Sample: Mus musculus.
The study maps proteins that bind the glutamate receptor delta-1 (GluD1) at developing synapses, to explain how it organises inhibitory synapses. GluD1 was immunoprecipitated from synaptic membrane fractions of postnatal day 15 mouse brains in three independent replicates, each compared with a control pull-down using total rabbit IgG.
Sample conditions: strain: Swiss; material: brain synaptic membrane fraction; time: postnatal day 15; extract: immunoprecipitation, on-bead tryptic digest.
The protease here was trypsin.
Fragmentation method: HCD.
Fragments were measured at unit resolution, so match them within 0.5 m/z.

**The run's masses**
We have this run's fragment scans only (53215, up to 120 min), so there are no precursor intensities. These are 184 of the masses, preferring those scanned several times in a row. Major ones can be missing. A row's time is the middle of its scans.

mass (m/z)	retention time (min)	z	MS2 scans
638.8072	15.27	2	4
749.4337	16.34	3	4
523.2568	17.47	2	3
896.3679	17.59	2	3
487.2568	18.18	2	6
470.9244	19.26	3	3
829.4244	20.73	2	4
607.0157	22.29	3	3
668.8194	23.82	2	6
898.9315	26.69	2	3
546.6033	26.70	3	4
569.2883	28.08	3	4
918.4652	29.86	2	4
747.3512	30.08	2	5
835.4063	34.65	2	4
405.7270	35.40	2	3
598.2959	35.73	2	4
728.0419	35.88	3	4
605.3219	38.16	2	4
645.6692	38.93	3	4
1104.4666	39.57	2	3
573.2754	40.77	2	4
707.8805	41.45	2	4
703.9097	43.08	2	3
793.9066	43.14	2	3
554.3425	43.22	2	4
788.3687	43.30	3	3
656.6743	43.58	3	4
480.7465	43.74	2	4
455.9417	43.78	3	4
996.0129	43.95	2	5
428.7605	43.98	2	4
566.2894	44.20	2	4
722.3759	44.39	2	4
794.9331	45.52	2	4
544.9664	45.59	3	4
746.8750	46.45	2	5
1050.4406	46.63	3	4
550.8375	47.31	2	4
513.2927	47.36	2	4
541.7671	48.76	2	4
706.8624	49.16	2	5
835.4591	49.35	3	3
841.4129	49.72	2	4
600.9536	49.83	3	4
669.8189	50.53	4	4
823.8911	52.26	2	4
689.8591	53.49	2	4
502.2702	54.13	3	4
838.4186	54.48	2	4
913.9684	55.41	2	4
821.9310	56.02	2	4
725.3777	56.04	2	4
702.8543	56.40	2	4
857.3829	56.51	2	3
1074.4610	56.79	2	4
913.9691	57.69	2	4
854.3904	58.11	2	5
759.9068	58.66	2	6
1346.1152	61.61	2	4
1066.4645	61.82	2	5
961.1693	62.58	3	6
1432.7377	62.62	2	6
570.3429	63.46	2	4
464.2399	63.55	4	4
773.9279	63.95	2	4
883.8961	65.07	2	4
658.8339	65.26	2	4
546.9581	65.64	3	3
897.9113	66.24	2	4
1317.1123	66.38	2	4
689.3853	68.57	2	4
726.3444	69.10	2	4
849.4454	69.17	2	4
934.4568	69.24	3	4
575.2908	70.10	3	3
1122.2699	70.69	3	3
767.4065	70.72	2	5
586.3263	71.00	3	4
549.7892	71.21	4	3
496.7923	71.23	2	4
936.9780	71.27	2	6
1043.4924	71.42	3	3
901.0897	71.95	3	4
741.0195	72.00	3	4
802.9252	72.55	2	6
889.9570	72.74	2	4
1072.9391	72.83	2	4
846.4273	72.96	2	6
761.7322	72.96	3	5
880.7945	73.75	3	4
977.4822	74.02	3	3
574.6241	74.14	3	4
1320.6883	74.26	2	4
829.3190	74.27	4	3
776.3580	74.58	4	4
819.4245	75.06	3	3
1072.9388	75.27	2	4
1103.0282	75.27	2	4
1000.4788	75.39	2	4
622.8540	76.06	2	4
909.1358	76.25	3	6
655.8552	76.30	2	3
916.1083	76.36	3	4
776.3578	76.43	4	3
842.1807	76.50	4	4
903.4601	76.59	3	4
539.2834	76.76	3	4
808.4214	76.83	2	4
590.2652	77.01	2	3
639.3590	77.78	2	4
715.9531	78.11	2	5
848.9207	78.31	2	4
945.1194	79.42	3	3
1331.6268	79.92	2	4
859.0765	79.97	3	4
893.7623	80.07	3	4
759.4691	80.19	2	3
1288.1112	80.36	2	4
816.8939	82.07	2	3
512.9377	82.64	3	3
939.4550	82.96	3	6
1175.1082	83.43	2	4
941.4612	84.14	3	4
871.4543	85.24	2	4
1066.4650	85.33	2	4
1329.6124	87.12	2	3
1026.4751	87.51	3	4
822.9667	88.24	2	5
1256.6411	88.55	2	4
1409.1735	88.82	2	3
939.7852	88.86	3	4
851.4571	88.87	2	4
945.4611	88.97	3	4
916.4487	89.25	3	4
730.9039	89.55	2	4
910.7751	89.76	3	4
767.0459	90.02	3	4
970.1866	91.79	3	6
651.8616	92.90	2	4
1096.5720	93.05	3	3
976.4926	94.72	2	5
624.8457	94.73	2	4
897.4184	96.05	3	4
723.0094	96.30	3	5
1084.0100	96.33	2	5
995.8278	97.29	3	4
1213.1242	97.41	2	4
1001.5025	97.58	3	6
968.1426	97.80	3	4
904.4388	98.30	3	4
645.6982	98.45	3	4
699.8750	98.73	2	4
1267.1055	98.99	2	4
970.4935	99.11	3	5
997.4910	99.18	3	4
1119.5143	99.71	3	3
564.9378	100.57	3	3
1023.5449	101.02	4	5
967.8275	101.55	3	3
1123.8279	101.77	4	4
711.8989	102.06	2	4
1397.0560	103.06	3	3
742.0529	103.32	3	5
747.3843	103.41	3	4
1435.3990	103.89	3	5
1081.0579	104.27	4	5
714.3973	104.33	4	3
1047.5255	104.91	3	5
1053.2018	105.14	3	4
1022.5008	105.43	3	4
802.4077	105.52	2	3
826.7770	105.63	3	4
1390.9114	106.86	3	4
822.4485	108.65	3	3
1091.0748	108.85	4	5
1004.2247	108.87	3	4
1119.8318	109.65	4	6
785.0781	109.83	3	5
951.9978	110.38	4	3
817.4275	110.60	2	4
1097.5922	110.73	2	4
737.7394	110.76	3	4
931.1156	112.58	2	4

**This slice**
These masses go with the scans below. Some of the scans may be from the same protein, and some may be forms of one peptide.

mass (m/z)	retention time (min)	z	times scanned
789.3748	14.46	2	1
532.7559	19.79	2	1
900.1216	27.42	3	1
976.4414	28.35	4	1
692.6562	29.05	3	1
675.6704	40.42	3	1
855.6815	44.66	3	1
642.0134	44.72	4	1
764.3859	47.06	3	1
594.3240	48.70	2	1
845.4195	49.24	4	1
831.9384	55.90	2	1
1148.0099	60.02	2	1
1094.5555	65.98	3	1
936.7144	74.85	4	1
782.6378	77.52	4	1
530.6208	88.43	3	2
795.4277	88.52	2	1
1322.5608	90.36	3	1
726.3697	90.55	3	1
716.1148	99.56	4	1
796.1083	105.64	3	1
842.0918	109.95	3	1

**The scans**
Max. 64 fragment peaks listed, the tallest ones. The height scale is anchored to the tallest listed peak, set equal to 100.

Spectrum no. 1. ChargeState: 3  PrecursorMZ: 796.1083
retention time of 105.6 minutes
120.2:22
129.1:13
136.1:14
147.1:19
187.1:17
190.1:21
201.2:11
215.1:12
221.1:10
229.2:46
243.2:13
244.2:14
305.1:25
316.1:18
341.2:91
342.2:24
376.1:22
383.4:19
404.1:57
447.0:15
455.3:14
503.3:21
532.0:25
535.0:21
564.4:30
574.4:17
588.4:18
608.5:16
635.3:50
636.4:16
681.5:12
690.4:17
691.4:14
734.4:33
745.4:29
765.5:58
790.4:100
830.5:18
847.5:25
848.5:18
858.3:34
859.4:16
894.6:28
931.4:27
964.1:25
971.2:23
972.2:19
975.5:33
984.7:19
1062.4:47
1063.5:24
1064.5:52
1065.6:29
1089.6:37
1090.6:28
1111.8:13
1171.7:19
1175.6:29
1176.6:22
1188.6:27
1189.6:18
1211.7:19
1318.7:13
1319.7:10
Best match: SDLYGRLQELFGLEPTIIPPK
Match probability: 98%
Other possibilities: n/a
Protein: Bridge-like lipid transfer protein family member 1 (Bltp1, A2AAE1)
Peak labels: 147.1 = y1 | 244.2 = y2 | 341.2 = y3 | 765.5 = y7 | 383.4 = y7++ | 894.6 = y8 | 1064.5 = y10 | 1211.7 = y11 | 316.1 = b3 | 532.0 = b9++ | 1175.6 = b10 | 588.4 = b10++ | 690.4 = b12++ | 129.1 = y1-H2O | 681.5 = b12-H2O++ | 1111.8 = b20-H2O++ | 790.4 = p-H2O+++ | 120.2 = imm(F) | 136.1 = imm(Y) | 1065.6 = y10 iso1 | 1176.6 = b10 iso1

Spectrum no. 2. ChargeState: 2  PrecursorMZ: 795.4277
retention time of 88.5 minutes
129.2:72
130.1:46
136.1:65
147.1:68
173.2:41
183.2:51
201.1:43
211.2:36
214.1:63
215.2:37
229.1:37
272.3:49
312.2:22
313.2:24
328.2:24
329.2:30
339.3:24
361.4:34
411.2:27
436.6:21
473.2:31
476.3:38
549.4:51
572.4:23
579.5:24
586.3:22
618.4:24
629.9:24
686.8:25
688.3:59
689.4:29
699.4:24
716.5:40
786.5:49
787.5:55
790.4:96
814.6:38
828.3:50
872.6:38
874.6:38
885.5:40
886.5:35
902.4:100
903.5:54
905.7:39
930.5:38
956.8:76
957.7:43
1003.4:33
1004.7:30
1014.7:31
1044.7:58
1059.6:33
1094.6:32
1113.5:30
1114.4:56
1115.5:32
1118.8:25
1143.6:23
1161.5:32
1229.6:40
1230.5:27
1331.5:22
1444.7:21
Best match: RLWFLWPDDTLK
Match probability: 90%
Other possibilities: n/a
Protein: Bridge-like lipid transfer protein family member 1 (Bltp1, A2AAE1)
Peak labels: 147.1 = y1 | 476.3 = y4 | 688.3 = y6 | 874.6 = y7 | 716.5 = b5 | 902.4 = b6 | 1114.4 = b8 | 1229.6 = b9 | 586.3 = b4-NH3 | 699.4 = b5-NH3 | 129.2 = a1 or y1-H2O | 786.5 = p-H2O++ | 689.4 = y6 iso1 | 903.5 = b6 iso1 | 1115.5 = b8 iso1 | 1230.5 = b9 iso1

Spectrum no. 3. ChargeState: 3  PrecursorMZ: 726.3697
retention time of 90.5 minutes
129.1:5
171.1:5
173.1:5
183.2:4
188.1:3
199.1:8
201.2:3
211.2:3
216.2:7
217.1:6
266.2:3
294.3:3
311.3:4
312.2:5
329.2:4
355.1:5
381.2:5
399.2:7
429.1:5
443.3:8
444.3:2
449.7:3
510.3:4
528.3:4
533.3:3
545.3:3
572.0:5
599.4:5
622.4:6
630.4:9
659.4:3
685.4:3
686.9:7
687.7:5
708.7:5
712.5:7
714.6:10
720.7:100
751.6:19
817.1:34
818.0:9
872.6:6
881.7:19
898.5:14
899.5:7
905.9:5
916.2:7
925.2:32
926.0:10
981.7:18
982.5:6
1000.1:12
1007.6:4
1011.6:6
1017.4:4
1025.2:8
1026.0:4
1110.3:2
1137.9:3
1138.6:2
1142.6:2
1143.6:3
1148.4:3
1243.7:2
Best match: QSLSEMEETMLSVLRPAQK
Match probability: 99%
Other possibilities: n/a
Protein: Bridge-like lipid transfer protein family member 1 (Bltp1, A2AAE1)
Peak labels: 443.3 = y4 | 599.4 = y5 | 712.5 = y6 | 898.5 = y8 | 1011.6 = y9 | 1142.6 = y10 | 572.0 = y10++ | 1243.7 = y11 | 622.4 = y11++ | 686.9 = y12++ | 751.6 = y13++ | 817.1 = y14++ | 881.7 = y15++ | 925.2 = y16++ | 981.7 = y17++ | 1025.2 = y18++ | 216.2 = b2 | 545.3 = b5 | 129.1 = y1-H2O | 199.1 = b2-NH3 | 311.3 = b3-H2O | 312.2 = b3-NH3 | 399.2 = b4-NH3 | 528.3 = b5-NH3 | 659.4 = b6-NH3 | 1017.4 = b9-H2O | 1148.4 = b10-H2O | 188.1 = a2 | 720.7 = p-H2O+++ | 444.3 = y4 iso1 | 899.5 = y8 iso1

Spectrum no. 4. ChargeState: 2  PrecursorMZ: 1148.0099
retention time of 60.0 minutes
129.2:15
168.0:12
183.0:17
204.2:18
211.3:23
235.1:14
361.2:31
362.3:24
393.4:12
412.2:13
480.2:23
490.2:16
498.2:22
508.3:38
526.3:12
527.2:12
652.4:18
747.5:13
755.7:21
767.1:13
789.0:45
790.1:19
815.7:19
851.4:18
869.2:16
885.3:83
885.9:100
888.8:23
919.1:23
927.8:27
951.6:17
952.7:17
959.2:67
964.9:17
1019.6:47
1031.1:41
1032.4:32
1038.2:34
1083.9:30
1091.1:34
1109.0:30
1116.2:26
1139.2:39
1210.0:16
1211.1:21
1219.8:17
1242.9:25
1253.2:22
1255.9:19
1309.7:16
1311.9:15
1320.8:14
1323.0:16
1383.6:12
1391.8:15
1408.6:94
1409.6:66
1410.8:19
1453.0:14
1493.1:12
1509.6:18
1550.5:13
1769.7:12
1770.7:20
Best match: SFGSFPYTPSADSNSFHQYR
Match probability: 90%
Other possibilities: n/a
Protein: Bridge-like lipid transfer protein family member 1 (Bltp1, A2AAE1)
Peak labels: 951.6 = y7 | 1038.2 = y8 | 1408.6 = y12 | 1509.6 = y13 | 755.7 = y13++ | 1769.7 = y15 | 885.3 = y15++ | 959.2 = y16++ | 1031.1 = y18++ | 235.1 = b2 | 526.3 = b5 | 361.2 = b4-H2O | 508.3 = b5-H2O | 869.2 = b8-H2O | 498.2 = a5 | 1139.2 = p-H2O++ | 1409.6 = y12 iso1

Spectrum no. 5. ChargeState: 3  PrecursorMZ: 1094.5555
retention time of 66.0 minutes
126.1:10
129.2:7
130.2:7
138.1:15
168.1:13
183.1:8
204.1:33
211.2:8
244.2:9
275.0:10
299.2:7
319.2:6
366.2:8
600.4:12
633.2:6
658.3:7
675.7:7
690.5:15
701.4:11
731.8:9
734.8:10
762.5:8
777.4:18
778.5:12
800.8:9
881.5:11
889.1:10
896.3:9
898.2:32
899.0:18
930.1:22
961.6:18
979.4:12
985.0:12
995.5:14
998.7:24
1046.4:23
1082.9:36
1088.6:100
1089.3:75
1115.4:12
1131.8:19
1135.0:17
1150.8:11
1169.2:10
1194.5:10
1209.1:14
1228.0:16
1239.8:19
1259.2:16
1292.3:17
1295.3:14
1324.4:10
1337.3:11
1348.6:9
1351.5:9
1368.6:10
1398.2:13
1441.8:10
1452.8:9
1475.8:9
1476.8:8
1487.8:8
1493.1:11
Best match: QGLTANSLLDRGMQLSGSTSNSTPYTPLDKK with an M+1 precursor
Match probability: 65%
Other possibilities: QGLTANSLLDRGMQLSGSTSN(deam)STPYTPLDKK, 25%
The 1 Da shift has two readings: isotope or deamidation.
Protein: a variant or close relative of Bridge-like lipid transfer protein family member 1 (Bltp1, A2AAE1)
Peak labels, assuming the first: 275.0 = y2 | 138.1 = y2++ | 600.4 = y5 | 701.4 = y6 | 961.6 = y8 | 675.7 = y12++ | 1135.0 = y21++ | 1348.6 = y25++ | 299.2 = b3 | 1209.1 = b24++ | 129.2 = y1-H2O | 1239.8 = y23-H2O++ | 168.1 = b2-H2O | 881.5 = b9-NH3 | 995.5 = b10-H2O | 898.2 = y17++ or b9 | 1088.6 = p-H2O+++

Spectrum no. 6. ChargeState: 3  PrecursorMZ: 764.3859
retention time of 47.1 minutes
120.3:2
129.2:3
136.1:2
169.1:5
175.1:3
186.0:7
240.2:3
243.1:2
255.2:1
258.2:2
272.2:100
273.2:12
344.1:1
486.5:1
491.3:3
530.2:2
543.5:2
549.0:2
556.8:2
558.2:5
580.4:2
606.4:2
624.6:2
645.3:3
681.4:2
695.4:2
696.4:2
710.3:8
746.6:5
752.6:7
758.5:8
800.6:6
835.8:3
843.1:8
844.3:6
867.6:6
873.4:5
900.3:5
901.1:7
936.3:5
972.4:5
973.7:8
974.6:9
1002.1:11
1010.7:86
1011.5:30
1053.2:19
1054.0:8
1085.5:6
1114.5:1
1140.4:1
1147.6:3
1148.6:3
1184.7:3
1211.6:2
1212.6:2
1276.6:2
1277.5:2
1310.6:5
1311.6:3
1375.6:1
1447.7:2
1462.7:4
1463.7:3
Best match: GSIYHSVEGPLAVHGEGITDPR
Match probability: 99%
Other possibilities: n/a
Protein: Bridge-like lipid transfer protein family member 1 (Bltp1, A2AAE1)
Peak labels: 175.1 = y1 | 272.2 = y2 | 491.3 = y9++ | 867.6 = y17++ | 936.3 = y18++ | 258.2 = b3 | 558.2 = b5 | 645.3 = b6 | 873.4 = b8 | 1140.4 = b11 | 1211.6 = b12 | 606.4 = b12++ | 1310.6 = b13 | 1447.7 = b14 | 1010.7 = b20++ | 240.2 = b3-H2O | 530.2 = a5 | 710.3 = y14++ or y20-H2O+++ | 758.5 = p-H2O+++ | 1212.6 = b12 iso1 | 1311.6 = b13 iso1

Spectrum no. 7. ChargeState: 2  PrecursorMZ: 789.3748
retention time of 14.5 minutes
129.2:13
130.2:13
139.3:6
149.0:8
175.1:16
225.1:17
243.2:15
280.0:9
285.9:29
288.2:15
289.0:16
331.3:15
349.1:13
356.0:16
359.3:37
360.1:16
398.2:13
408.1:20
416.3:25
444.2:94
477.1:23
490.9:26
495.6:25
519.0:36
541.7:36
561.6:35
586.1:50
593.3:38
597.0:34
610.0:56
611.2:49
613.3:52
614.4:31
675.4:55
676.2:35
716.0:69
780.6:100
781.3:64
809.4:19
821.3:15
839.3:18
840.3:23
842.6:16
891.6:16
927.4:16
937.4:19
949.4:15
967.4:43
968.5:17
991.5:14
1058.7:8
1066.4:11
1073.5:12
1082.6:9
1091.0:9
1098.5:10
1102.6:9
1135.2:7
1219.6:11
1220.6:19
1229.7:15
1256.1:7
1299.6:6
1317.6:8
Best match: RSDHDKPHQQSDK
Match probability: 99%
Other possibilities: n/a
Protein: Zinc finger CCCH domain-containing protein 4 (Zc3h4, Q6ZPZ3)
Peak labels: 349.1 = y3 | 477.1 = y4 | 839.3 = y7 | 967.4 = y8 | 1082.6 = y9 | 541.7 = y9++ | 1219.6 = y10 | 359.3 = b3 | 1229.7 = b10 | 821.3 = y7-H2O | 949.4 = y8-H2O | 1317.6 = y11-NH3 | 593.3 = b5-H2O | 1299.6 = b11-NH3 | 1073.5 = a9 | 129.2 = a1 or y1-H2O | 780.6 = p-H2O++ | 781.3 = p-NH3++ | 968.5 = y8 iso1

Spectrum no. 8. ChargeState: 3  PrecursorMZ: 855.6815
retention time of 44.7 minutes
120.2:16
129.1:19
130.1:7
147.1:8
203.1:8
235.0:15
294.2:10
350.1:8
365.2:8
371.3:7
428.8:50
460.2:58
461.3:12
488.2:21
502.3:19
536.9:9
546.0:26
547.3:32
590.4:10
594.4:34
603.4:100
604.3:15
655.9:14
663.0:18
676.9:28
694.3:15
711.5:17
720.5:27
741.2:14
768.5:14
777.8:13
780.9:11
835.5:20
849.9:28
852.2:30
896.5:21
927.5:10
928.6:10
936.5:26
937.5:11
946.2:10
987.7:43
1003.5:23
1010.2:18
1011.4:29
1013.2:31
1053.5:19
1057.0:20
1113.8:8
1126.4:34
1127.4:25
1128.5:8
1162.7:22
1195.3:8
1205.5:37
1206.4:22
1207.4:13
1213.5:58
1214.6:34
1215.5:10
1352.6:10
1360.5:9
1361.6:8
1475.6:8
Best match: RHASSSDDFSDFSDDSDFSPSEK
Match probability: 99%
Other possibilities: n/a
Protein: Zinc finger CCCH domain-containing protein 4 (Zc3h4, Q6ZPZ3)
Peak labels: 147.1 = y1 | 460.2 = y4 | 547.3 = y5 | 694.3 = y6 | 896.5 = y8 | 1011.4 = y9 | 1126.4 = y10 | 1213.5 = y11 | 1360.5 = y12 | 1475.6 = y13 | 294.2 = b2 | 365.2 = b3 | 741.2 = b7 | 371.3 = b7++ | 428.8 = b8++ | 1003.5 = b9 | 502.3 = b9++ | 546.0 = b10++ | 1205.5 = b11 | 603.4 = b11++ | 1352.6 = b12 | 676.9 = b12++ | 720.5 = b13++ | 777.8 = b14++ | 835.5 = b15++ | 936.5 = b17++ | 1010.2 = b18++ | 1053.5 = b19++ | 594.4 = b11-H2O++ | 711.5 = b13-H2O++ | 927.5 = b17-H2O++ | 129.1 = a1 or y1-H2O | 849.9 = p-H2O+++ | 120.2 = imm(F) | 461.3 = y4 iso1 | 1127.4 = y10 iso1 | 1206.4 = b11 iso1 | 1214.6 = y11 iso1 | 1361.6 = y12 iso1

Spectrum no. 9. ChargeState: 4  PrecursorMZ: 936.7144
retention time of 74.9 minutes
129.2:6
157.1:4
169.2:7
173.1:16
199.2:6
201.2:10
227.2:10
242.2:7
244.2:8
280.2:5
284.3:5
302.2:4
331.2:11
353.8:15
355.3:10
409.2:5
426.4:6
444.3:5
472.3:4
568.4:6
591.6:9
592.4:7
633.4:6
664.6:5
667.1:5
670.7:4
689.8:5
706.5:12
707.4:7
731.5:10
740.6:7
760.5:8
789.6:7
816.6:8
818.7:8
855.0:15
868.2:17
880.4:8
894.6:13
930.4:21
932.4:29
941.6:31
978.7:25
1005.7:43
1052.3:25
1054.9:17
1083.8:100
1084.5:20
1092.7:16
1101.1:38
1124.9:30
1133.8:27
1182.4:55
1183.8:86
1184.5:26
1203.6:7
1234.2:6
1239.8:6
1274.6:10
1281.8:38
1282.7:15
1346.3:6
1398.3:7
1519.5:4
Best match: SLTAAFYGDKQPVTVGVQFSSDVSRSDENVLDSPK
Match probability: 99%
Other possibilities: n/a
Protein: Bridge-like lipid transfer protein family member 1 (Bltp1, A2AAE1)
Peak labels: 244.2 = y2 | 331.2 = y3 | 280.2 = y5++ | 941.6 = y17++ | 1054.9 = y19++ | 1083.8 = y20++ | 1183.8 = y22++ | 789.6 = y22+++ | 1281.8 = y24++ | 855.0 = y24+++ | 978.7 = y27+++ | 1101.1 = y30+++ | 201.2 = b2 | 302.2 = b3 | 444.3 = b5 | 1182.4 = b11 | 689.8 = b13++ | 740.6 = b14++ | 818.7 = b16++ | 1092.7 = b21++ | 129.2 = y1-H2O | 227.2 = y2-NH3 | 284.3 = b3-H2O | 355.3 = b4-H2O | 731.5 = b14-H2O++ | 1234.2 = b24-H2O++ | 173.1 = a2 | 591.6 = b11++ or b6 | 868.2 = b17++ or y16++ | 1005.7 = y18++ or b19++ | 1124.9 = y31+++ or y21-NH3++

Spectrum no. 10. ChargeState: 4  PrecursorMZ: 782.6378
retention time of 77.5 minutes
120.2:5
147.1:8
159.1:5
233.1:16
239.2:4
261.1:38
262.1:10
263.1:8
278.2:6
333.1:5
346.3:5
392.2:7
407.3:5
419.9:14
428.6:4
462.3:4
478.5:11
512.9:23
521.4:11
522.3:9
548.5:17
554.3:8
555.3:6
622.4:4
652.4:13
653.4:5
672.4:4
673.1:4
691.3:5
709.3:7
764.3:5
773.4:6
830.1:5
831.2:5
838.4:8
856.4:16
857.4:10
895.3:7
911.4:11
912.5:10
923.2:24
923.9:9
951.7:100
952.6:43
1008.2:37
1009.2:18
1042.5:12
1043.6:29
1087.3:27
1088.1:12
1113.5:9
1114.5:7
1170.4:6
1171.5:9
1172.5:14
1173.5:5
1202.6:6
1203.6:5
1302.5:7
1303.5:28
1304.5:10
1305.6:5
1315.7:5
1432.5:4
Best match: THPSQASFVSALGGEDEVIEHVYIVEGEK
Match probability: 99%
Other possibilities: n/a
Protein: Bridge-like lipid transfer protein family member 1 (Bltp1, A2AAE1)
Peak labels: 147.1 = y1 | 333.1 = y3 | 462.3 = y4 | 1202.6 = y10 | 1315.7 = y11 | 830.1 = y14++ | 923.2 = y16++ | 951.7 = y17++ | 1008.2 = y18++ | 1043.6 = y19++ | 1087.3 = y20++ | 239.2 = b2 | 622.4 = b6 | 709.3 = b7 | 856.4 = b8 | 478.5 = b9++ | 1042.5 = b10 | 1113.5 = b11 | 691.3 = b7-H2O | 838.4 = b8-H2O | 1114.5 = b11 iso1 | 1203.6 = y10 iso1

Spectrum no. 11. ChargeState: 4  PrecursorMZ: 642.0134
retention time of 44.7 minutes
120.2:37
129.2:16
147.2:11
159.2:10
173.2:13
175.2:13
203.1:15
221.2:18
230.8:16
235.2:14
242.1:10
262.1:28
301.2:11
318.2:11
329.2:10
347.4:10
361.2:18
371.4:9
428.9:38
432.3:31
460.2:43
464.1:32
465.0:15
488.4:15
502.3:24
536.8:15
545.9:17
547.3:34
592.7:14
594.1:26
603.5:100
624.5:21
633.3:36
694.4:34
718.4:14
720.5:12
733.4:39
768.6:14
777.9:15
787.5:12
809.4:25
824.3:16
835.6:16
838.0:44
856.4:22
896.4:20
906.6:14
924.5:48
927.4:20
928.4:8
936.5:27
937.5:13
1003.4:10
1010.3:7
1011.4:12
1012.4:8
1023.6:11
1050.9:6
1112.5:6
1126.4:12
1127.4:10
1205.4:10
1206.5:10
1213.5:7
The same neutral mass as scan 8, in a different charge state and at about the same time. Recurring here: scan 8's y1, y4, y5, y6, y8, y9, y10 and y11.
Best match: RHASSSDDFSDFSDDSDFSPSEK
Match probability: 99%
Other possibilities: n/a
Protein: Zinc finger CCCH domain-containing protein 4 (Zc3h4, Q6ZPZ3)
Peak labels: 147.2 = y1 | 460.2 = y4 | 230.8 = y4++ | 547.3 = y5 | 694.4 = y6 | 809.4 = y7 | 896.4 = y8 | 1011.4 = y9 | 1126.4 = y10 | 1213.5 = y11 | 371.4 = b7++ | 856.4 = b8 | 428.9 = b8++ | 1003.4 = b9 | 502.3 = b9++ | 545.9 = b10++ | 603.5 = b11++ | 720.5 = b13++ | 777.9 = b14++ | 835.6 = b15++ | 936.5 = b17++ | 1010.3 = b18++ | 927.4 = b17-H2O++ | 129.2 = a1 or y1-H2O | 1205.4 = b11 or y22++ | 120.2 = imm(F) | 1012.4 = y9 iso1 | 1127.4 = y10 iso1

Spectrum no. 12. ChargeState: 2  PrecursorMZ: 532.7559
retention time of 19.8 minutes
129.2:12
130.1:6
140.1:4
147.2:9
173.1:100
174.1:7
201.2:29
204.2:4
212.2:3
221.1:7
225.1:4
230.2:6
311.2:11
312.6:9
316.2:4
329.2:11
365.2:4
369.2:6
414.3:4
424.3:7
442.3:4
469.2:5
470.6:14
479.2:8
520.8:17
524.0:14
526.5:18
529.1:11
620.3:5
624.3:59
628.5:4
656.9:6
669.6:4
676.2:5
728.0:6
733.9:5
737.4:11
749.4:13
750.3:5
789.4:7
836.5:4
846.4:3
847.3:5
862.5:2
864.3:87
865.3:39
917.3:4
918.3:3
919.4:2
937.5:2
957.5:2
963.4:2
Best match: TVDGNVNSMK
Match probability: 99%
Other possibilities: n/a
Protein: Bridge-like lipid transfer protein family member 1 (Bltp1, A2AAE1)
Peak labels: 147.2 = y1 | 365.2 = y3 | 479.2 = y4 | 749.4 = y7 | 864.3 = y8 | 963.4 = y9 | 201.2 = b2 | 316.2 = b3 | 129.2 = y1-H2O | 846.4 = y8-H2O | 847.3 = y8-NH3 | 469.2 = b5-H2O | 173.1 = a2 | 524.0 = p-H2O++ | 750.3 = y7 iso1 | 865.3 = y8 iso1

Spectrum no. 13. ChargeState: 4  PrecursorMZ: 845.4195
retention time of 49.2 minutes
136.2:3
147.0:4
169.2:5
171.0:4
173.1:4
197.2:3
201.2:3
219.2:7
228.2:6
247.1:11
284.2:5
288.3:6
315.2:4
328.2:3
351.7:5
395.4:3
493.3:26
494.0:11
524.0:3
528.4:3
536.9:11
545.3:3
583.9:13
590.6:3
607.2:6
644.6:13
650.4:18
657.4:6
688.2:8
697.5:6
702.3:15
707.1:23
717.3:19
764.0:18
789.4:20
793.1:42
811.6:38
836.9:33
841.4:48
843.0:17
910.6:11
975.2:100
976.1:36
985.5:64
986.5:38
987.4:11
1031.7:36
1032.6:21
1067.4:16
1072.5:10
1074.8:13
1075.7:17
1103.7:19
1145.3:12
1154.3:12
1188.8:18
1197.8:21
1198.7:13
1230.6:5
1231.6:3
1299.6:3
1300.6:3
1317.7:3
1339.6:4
Best match: DLLHSARRDDGQASVPTEISGTSPVSPNTQDK
Match probability: 90%
Other possibilities: n/a
Protein: Bridge-like lipid transfer protein family member 1 (Bltp1, A2AAE1)
Peak labels: 147.0 = y1 | 702.3 = y6 | 351.7 = y6++ | 789.4 = y7 | 395.4 = y7++ | 985.5 = y9 | 493.3 = y9++ | 1072.5 = y10 | 536.9 = y10++ | 1230.6 = y12 | 1317.7 = y13 | 811.6 = b15++ | 910.6 = b17++ | 975.2 = b18++ | 1031.7 = b19++ | 1074.8 = b20++ | 717.3 = b20+++ | 1103.7 = b21++ | 1154.3 = b22++ | 1197.8 = b23++ | 1299.6 = y13-H2O | 1300.6 = y13-NH3 | 1145.3 = b22-H2O++ | 1188.8 = b23-H2O++ | 201.2 = a2 | 650.4 = b18+++ or y13-H2O++ | 986.5 = y9 iso1 | 1231.6 = y12 iso1

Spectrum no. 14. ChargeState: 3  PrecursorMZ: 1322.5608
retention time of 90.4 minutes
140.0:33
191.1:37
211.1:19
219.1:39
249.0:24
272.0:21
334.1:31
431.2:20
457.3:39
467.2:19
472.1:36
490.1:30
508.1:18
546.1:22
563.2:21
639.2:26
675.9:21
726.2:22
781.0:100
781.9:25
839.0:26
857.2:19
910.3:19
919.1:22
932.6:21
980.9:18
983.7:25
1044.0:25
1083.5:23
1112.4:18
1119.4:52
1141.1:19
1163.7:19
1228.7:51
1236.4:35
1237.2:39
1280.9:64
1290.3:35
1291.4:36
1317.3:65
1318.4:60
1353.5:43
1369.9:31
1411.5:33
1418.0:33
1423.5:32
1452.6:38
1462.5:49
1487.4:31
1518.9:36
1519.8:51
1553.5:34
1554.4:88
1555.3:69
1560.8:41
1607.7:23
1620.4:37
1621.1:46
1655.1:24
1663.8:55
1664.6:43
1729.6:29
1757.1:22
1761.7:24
Best match: SMDSSMSMADSEAYFSAAEEFEPISSDEGPGTYPGRK with an M+2 precursor
Match probability: 99%
Other possibilities: n/a
Protein: Bridge-like lipid transfer protein family member 1 (Bltp1, A2AAE1)
Peak labels: 457.3 = y4 | 932.6 = y9 | 467.2 = y9++ | 675.9 = y13++ | 1560.8 = y15 | 781.0 = y15++ | 919.1 = y17++ | 983.7 = y18++ | 1083.5 = y20++ | 1119.4 = y21++ | 1236.4 = y23++ | 1353.5 = y25++ | 1418.0 = y26++ | 1518.9 = y28++ | 1554.4 = y29++ | 219.1 = b2 | 334.1 = b3 | 211.1 = b4++ | 508.1 = b5 | 639.2 = b6 | 726.2 = b7 | 857.2 = b8 | 490.1 = b5-H2O | 910.3 = b9-H2O | 1112.4 = b11-H2O | 191.1 = a2

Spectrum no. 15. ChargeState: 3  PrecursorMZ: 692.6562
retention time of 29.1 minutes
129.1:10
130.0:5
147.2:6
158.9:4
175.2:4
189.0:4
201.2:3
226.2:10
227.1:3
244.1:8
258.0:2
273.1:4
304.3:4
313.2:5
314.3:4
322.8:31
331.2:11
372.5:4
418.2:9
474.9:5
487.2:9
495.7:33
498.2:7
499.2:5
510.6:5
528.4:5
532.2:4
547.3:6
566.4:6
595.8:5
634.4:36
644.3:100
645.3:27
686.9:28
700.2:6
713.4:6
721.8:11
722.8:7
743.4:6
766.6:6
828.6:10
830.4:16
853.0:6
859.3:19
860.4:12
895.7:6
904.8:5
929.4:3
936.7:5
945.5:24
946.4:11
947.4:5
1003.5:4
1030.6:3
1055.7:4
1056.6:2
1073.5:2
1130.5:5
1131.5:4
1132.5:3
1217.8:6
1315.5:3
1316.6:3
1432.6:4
Best match: KENDFPQSGQDSVPESPSK
Match probability: 98%
Other possibilities: n/a
Protein: NUAK family SNF1-like kinase 1 (Nuak1, Q641K5)
Peak labels: 147.2 = y1 | 331.2 = y3 | 418.2 = y4 | 547.3 = y5 | 644.3 = y6 | 322.8 = y6++ | 743.4 = y7 | 830.4 = y8 | 945.5 = y9 | 1073.5 = y10 | 1130.5 = y11 | 721.8 = y14++ | 853.0 = y16++ | 258.0 = b2 | 487.2 = b4 | 244.1 = b4++ | 634.4 = b5 | 859.3 = b7 | 1003.5 = b9 | 1432.6 = b13 | 129.1 = y1-H2O | 313.2 = y3-H2O | 929.4 = b8-NH3 | 686.9 = p-H2O+++ | 645.3 = y6 iso1 | 860.4 = b7 iso1

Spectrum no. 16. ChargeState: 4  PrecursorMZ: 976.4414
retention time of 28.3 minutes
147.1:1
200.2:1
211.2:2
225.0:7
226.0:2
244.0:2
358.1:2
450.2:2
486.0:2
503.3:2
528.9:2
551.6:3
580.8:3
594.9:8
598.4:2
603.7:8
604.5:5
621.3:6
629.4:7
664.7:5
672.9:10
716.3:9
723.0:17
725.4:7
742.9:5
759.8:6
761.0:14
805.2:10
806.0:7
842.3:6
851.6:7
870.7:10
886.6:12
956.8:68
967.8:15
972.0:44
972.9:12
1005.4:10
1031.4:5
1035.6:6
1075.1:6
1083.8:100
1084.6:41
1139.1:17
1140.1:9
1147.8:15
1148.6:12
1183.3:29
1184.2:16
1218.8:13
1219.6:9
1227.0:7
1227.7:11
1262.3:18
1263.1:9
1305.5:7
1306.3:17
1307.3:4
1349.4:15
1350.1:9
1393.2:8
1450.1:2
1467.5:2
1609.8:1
Best match: SHSSSSSSEENSSSSAAQPLLAGEKESPSSAADDHSVQK
Match probability: 99%
Other possibilities: n/a
Protein: Bridge-like lipid transfer protein family member 1 (Bltp1, A2AAE1)
Peak labels: 147.1 = y1 | 598.4 = y5 | 450.2 = y8++ | 621.3 = y12++ | 664.7 = y13++ | 886.6 = y17++ | 1083.8 = y21++ | 723.0 = y21+++ | 1147.8 = y22++ | 1183.3 = y23++ | 1218.8 = y24++ | 1262.3 = y25++ | 1305.5 = y26++ | 870.7 = y26+++ | 1349.4 = y27++ | 1227.0 = y37+++ | 225.0 = b2 | 1005.4 = b10 | 503.3 = b10++ | 603.7 = b12++ | 1467.5 = b15 | 805.2 = b17++ | 1031.4 = b21++ | 761.0 = b16-H2O++ | 972.0 = p-H2O++++

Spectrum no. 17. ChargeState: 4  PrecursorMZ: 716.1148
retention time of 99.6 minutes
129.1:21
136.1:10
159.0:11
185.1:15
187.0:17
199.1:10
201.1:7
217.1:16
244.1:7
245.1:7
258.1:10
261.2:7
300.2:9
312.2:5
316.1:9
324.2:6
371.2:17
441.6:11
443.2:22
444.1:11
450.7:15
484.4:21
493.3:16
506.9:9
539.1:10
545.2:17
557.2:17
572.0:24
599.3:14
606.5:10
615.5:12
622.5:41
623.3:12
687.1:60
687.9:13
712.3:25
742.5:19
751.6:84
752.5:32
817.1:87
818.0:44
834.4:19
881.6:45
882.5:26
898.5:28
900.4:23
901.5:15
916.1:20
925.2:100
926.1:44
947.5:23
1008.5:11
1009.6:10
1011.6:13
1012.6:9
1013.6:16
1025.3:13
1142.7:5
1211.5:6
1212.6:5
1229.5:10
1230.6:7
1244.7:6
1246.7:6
Against scan 3, this peptide measures about 684.34 Da heavier. Shared peaks include that scan's y10++, y11++, y12++, y13++, y14++, y15++, y16++ and y18++. Shifted by that mass: that scan's b2 to 900.4 (b8 here), b5 to 1229.5 (b11 here).
Best match: ADEQLKQSLSEMEETMLSVLRPAQK
Match probability: 99%
Other possibilities: n/a
Protein: Bridge-like lipid transfer protein family member 1 (Bltp1, A2AAE1)
Peak labels: 443.2 = y4 | 599.3 = y5 | 300.2 = y5++ | 898.5 = y8 | 1011.6 = y9 | 1142.7 = y10 | 572.0 = y10++ | 622.5 = y11++ | 687.1 = y12++ | 751.6 = y13++ | 817.1 = y14++ | 545.2 = y14+++ | 881.6 = y15++ | 925.2 = y16++ | 1025.3 = y18++ | 187.0 = b2 | 316.1 = b3 | 557.2 = b5 | 900.4 = b8 | 450.7 = b8++ | 1013.6 = b9 | 1229.5 = b11 | 615.5 = b11++ | 258.1 = y2-NH3 | 742.5 = y13-H2O++ | 539.1 = b5-H2O | 1211.5 = b11-H2O | 159.0 = a2 | 129.1 = y1-H2O or y2-H2O++ | 901.5 = b8 iso1 | 1012.6 = y9 iso1 | 1212.6 = b11-H2O iso1 | 1230.6 = b11 iso1

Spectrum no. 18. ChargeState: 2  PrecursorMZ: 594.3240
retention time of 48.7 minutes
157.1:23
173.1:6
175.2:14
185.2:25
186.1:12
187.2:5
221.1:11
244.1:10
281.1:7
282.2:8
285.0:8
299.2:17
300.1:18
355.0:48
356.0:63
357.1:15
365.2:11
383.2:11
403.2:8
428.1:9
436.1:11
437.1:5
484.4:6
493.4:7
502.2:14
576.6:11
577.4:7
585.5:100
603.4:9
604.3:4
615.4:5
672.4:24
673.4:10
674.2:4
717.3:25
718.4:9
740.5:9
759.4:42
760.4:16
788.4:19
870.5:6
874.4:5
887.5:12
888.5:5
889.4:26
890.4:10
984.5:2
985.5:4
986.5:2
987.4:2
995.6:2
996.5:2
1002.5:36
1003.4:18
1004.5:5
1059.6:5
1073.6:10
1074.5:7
Best match: QGLTANSLLDR
Match probability: 99%
Other possibilities: n/a
Protein: Bridge-like lipid transfer protein family member 1 (Bltp1, A2AAE1)
Peak labels: 175.2 = y1 | 403.2 = y3 | 603.4 = y5 | 717.3 = y6 | 788.4 = y7 | 889.4 = y8 | 1002.5 = y9 | 1059.6 = y10 | 186.1 = b2 | 299.2 = b3 | 672.4 = b7 | 157.1 = y1-H2O | 984.5 = y9-H2O | 281.1 = b3-H2O | 282.2 = b3-NH3 | 383.2 = b4-NH3 | 995.6 = b10-H2O | 870.5 = a9 | 585.5 = p-H2O++ | 604.3 = y5 iso1 | 673.4 = b7 iso1 | 718.4 = y6 iso1 | 890.4 = y8 iso1 | 1003.4 = y9 iso1

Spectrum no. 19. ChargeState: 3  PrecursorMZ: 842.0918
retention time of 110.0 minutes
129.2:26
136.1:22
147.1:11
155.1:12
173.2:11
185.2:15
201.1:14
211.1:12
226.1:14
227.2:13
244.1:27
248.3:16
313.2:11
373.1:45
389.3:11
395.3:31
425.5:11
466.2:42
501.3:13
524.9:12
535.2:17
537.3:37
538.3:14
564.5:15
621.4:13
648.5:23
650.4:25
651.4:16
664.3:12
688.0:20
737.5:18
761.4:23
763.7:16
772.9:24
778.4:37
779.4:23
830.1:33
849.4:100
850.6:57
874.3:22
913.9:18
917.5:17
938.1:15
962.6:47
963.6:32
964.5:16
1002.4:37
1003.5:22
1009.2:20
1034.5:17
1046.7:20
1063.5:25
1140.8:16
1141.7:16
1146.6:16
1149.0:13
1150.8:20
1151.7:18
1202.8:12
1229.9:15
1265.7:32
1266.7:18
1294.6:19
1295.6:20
Best match: DQEMKELQGSLDSTLAQLAAFTK
Match probability: 99%
Other possibilities: n/a
Protein: Golgb1 protein (Golgb1, B2RWW2)
Peak labels: 147.1 = y1 | 248.3 = y2 | 395.3 = y3 | 466.2 = y4 | 537.3 = y5 | 650.4 = y6 | 778.4 = y7 | 849.4 = y8 | 962.6 = y9 | 1063.5 = y10 | 1150.8 = y11 | 1265.7 = y12 | 244.1 = b2 | 373.1 = b3 | 1002.4 = b8 | 1146.6 = b10 | 688.0 = b12++ | 226.1 = b2-H2O | 621.4 = b11-H2O++ | 772.9 = b14-H2O++ | 938.1 = b17++ or y18-H2O++ | 538.3 = y5 iso1 | 779.4 = y7 iso1 | 850.6 = y8 iso1 | 963.6 = y9 iso1 | 1003.5 = b8 iso1 | 1151.7 = y11 iso1 | 1266.7 = y12 iso1

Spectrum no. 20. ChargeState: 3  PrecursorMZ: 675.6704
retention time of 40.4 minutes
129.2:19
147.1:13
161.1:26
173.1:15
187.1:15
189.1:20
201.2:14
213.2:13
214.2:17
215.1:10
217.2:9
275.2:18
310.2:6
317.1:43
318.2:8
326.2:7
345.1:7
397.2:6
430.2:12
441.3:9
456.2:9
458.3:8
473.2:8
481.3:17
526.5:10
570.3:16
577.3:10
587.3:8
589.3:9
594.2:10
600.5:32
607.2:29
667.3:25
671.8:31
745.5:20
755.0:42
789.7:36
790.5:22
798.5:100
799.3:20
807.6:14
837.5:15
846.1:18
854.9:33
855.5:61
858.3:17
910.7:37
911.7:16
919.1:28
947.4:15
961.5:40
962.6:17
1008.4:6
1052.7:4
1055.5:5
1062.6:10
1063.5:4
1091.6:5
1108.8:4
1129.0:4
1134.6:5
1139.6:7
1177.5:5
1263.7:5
Best match: GMQLSGSTSNTPYTPLDKK
Match probability: 99%
Other possibilities: n/a
Protein: Bridge-like lipid transfer protein family member 1 (Bltp1, A2AAE1)
Peak labels: 147.1 = y1 | 275.2 = y2 | 600.5 = y5 | 961.5 = y8 | 481.3 = y8++ | 1062.6 = y9 | 1263.7 = y11 | 755.0 = y14++ | 798.5 = y15++ | 854.9 = y16++ | 919.1 = y17++ | 189.1 = b2 | 317.1 = b3 | 430.2 = b4 | 846.1 = y16-H2O++ | 473.2 = b10-H2O++ | 161.1 = a2 | 962.6 = y8 iso1 | 1063.5 = y9 iso1

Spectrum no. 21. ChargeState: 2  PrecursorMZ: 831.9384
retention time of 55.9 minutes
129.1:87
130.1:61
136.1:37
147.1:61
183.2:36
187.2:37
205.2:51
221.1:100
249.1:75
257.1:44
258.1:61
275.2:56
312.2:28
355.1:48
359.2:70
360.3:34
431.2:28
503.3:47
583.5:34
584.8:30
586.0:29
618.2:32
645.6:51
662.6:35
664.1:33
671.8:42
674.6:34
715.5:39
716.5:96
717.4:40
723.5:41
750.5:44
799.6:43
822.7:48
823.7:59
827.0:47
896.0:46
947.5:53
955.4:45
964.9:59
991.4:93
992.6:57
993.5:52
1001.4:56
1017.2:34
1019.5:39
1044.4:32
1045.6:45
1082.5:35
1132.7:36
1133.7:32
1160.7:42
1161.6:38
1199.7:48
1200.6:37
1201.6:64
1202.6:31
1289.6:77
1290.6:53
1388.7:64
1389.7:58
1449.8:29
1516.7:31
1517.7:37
Best match: VFRVVDSIEDEVQK
Match probability: 99%
Other possibilities: n/a
Protein: Phenylalanine--tRNA ligase alpha subunit (Farsa, Q8C0C7)
Peak labels: 147.1 = y1 | 275.2 = y2 | 503.3 = y4 | 618.2 = y5 | 947.5 = y8 | 1161.6 = y10 | 716.5 = b6 | 1045.6 = b9 | 1160.7 = b10 | 1289.6 = b11 | 1388.7 = b12 | 1516.7 = b13 | 129.1 = y1-H2O | 822.7 = p-H2O++ | 717.4 = b6 iso1 | 1290.6 = b11 iso1 | 1389.7 = b12 iso1

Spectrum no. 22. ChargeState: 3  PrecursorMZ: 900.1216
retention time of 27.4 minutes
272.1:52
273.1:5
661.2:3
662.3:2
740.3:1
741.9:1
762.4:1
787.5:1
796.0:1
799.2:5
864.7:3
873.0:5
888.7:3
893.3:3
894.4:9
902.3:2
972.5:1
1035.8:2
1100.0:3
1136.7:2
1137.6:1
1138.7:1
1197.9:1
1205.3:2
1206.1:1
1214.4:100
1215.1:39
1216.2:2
Best match: TLRQQTSSRPQASVGEPSSSGLGDPR
Match probability: 60%
Other possibilities: n/a
Protein: Zinc finger CCCH domain-containing protein 4 (Zc3h4, Q6ZPZ3), if the peptide is right
Peak labels: 272.1 = y2 | 902.3 = b8 | 799.2 = b15++ | 1214.4 = b24++ | 894.4 = p-H2O+++

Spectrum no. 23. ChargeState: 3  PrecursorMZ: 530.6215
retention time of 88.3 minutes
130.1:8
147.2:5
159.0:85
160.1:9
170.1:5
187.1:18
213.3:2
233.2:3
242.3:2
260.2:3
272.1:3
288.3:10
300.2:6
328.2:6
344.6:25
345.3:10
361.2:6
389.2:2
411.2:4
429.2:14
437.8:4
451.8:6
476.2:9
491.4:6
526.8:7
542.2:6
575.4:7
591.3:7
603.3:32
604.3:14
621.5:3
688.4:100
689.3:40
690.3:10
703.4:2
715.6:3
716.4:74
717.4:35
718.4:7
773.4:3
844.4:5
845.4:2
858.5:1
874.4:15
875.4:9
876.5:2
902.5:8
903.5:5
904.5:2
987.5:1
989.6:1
Same neutral mass as scan 2, at another charge and at about the same time. Shared peaks include scan 2's b5, b6, y1, y4, y6 and y7.
Best match: RLWFLWPDDTLK
Match probability: 99%
Other possibilities: n/a
Protein: Bridge-like lipid transfer protein family member 1 (Bltp1, A2AAE1)
Peak labels: 147.2 = y1 | 260.2 = y2 | 361.2 = y3 | 476.2 = y4 | 591.3 = y5 | 688.4 = y6 | 344.6 = y6++ | 874.4 = y7 | 437.8 = y7++ | 987.5 = y8 | 603.3 = b4 | 716.4 = b5 | 902.5 = b6 | 451.8 = b6++ | 130.1 = y1-NH3 | 491.4 = b7-H2O++ | 575.4 = a4 | 429.2 = y7-NH3++ or y7-H2O++ | 159.0 = imm(W) | 604.3 = b4 iso1 | 689.3 = y6 iso1 | 875.4 = y7 iso1 | 903.5 = b6 iso1

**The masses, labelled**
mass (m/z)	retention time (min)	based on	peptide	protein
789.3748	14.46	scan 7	RSDHDKPHQQSDK	Zc3h4
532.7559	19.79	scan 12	TVDGNVNSMK	Bltp1
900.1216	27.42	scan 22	TLRQQTSSRPQASVGEPSSSGLGDPR (uncertain)	Zc3h4, if the peptide is right
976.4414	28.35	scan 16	SHSSSSSSEENSSSSAAQPLLAGEKESPSSAADDHSVQK	Bltp1
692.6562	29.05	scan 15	KENDFPQSGQDSVPESPSK	Nuak1
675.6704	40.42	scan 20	GMQLSGSTSNTPYTPLDKK	Bltp1
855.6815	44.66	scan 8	RHASSSDDFSDFSDDSDFSPSEK	Zc3h4
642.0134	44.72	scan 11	RHASSSDDFSDFSDDSDFSPSEK	Zc3h4
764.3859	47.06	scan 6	GSIYHSVEGPLAVHGEGITDPR	Bltp1
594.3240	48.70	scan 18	QGLTANSLLDR	Bltp1
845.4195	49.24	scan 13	DLLHSARRDDGQASVPTEISGTSPVSPNTQDK	Bltp1
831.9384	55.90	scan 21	VFRVVDSIEDEVQK	Farsa
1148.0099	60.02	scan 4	SFGSFPYTPSADSNSFHQYR	Bltp1
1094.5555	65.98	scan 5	QGLTANSLLDRGMQLSGSTSNSTPYTPLDKK with an M+1 precursor (uncertain)	a variant or close relative of Bltp1
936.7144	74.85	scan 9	SLTAAFYGDKQPVTVGVQFSSDVSRSDENVLDSPK	Bltp1
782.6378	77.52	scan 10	THPSQASFVSALGGEDEVIEHVYIVEGEK	Bltp1
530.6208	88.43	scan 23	RLWFLWPDDTLK	Bltp1
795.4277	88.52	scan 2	RLWFLWPDDTLK	Bltp1
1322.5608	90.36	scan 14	SMDSSMSMADSEAYFSAAEEFEPISSDEGPGTYPGRK with an M+2 precursor	Bltp1
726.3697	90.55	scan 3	QSLSEMEETMLSVLRPAQK	Bltp1
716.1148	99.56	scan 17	ADEQLKQSLSEMEETMLSVLRPAQK	Bltp1
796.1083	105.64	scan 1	SDLYGRLQELFGLEPTIIPPK	Bltp1
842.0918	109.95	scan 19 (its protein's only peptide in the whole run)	DQEMKELQGSLDSTLAQLAAFTK	Golgb1 (rests on one peptide)

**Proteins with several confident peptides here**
- Scans 1, 2, 3, 4, 5, 6, 9, 10, 12, 13, 14, 16, 17, 18, 20 and 23: 15 peptides of Bridge-like lipid transfer protein family member 1 (Bltp1, A2AAE1) or of its close relatives.
- Scans 7, 8 and 11: 2 peptides of Zinc finger CCCH domain-containing protein 4 (Zc3h4, Q6ZPZ3). These scans cover residues 128-150 and 377-389 of its 1304 residues. Scan 22 may belong here too.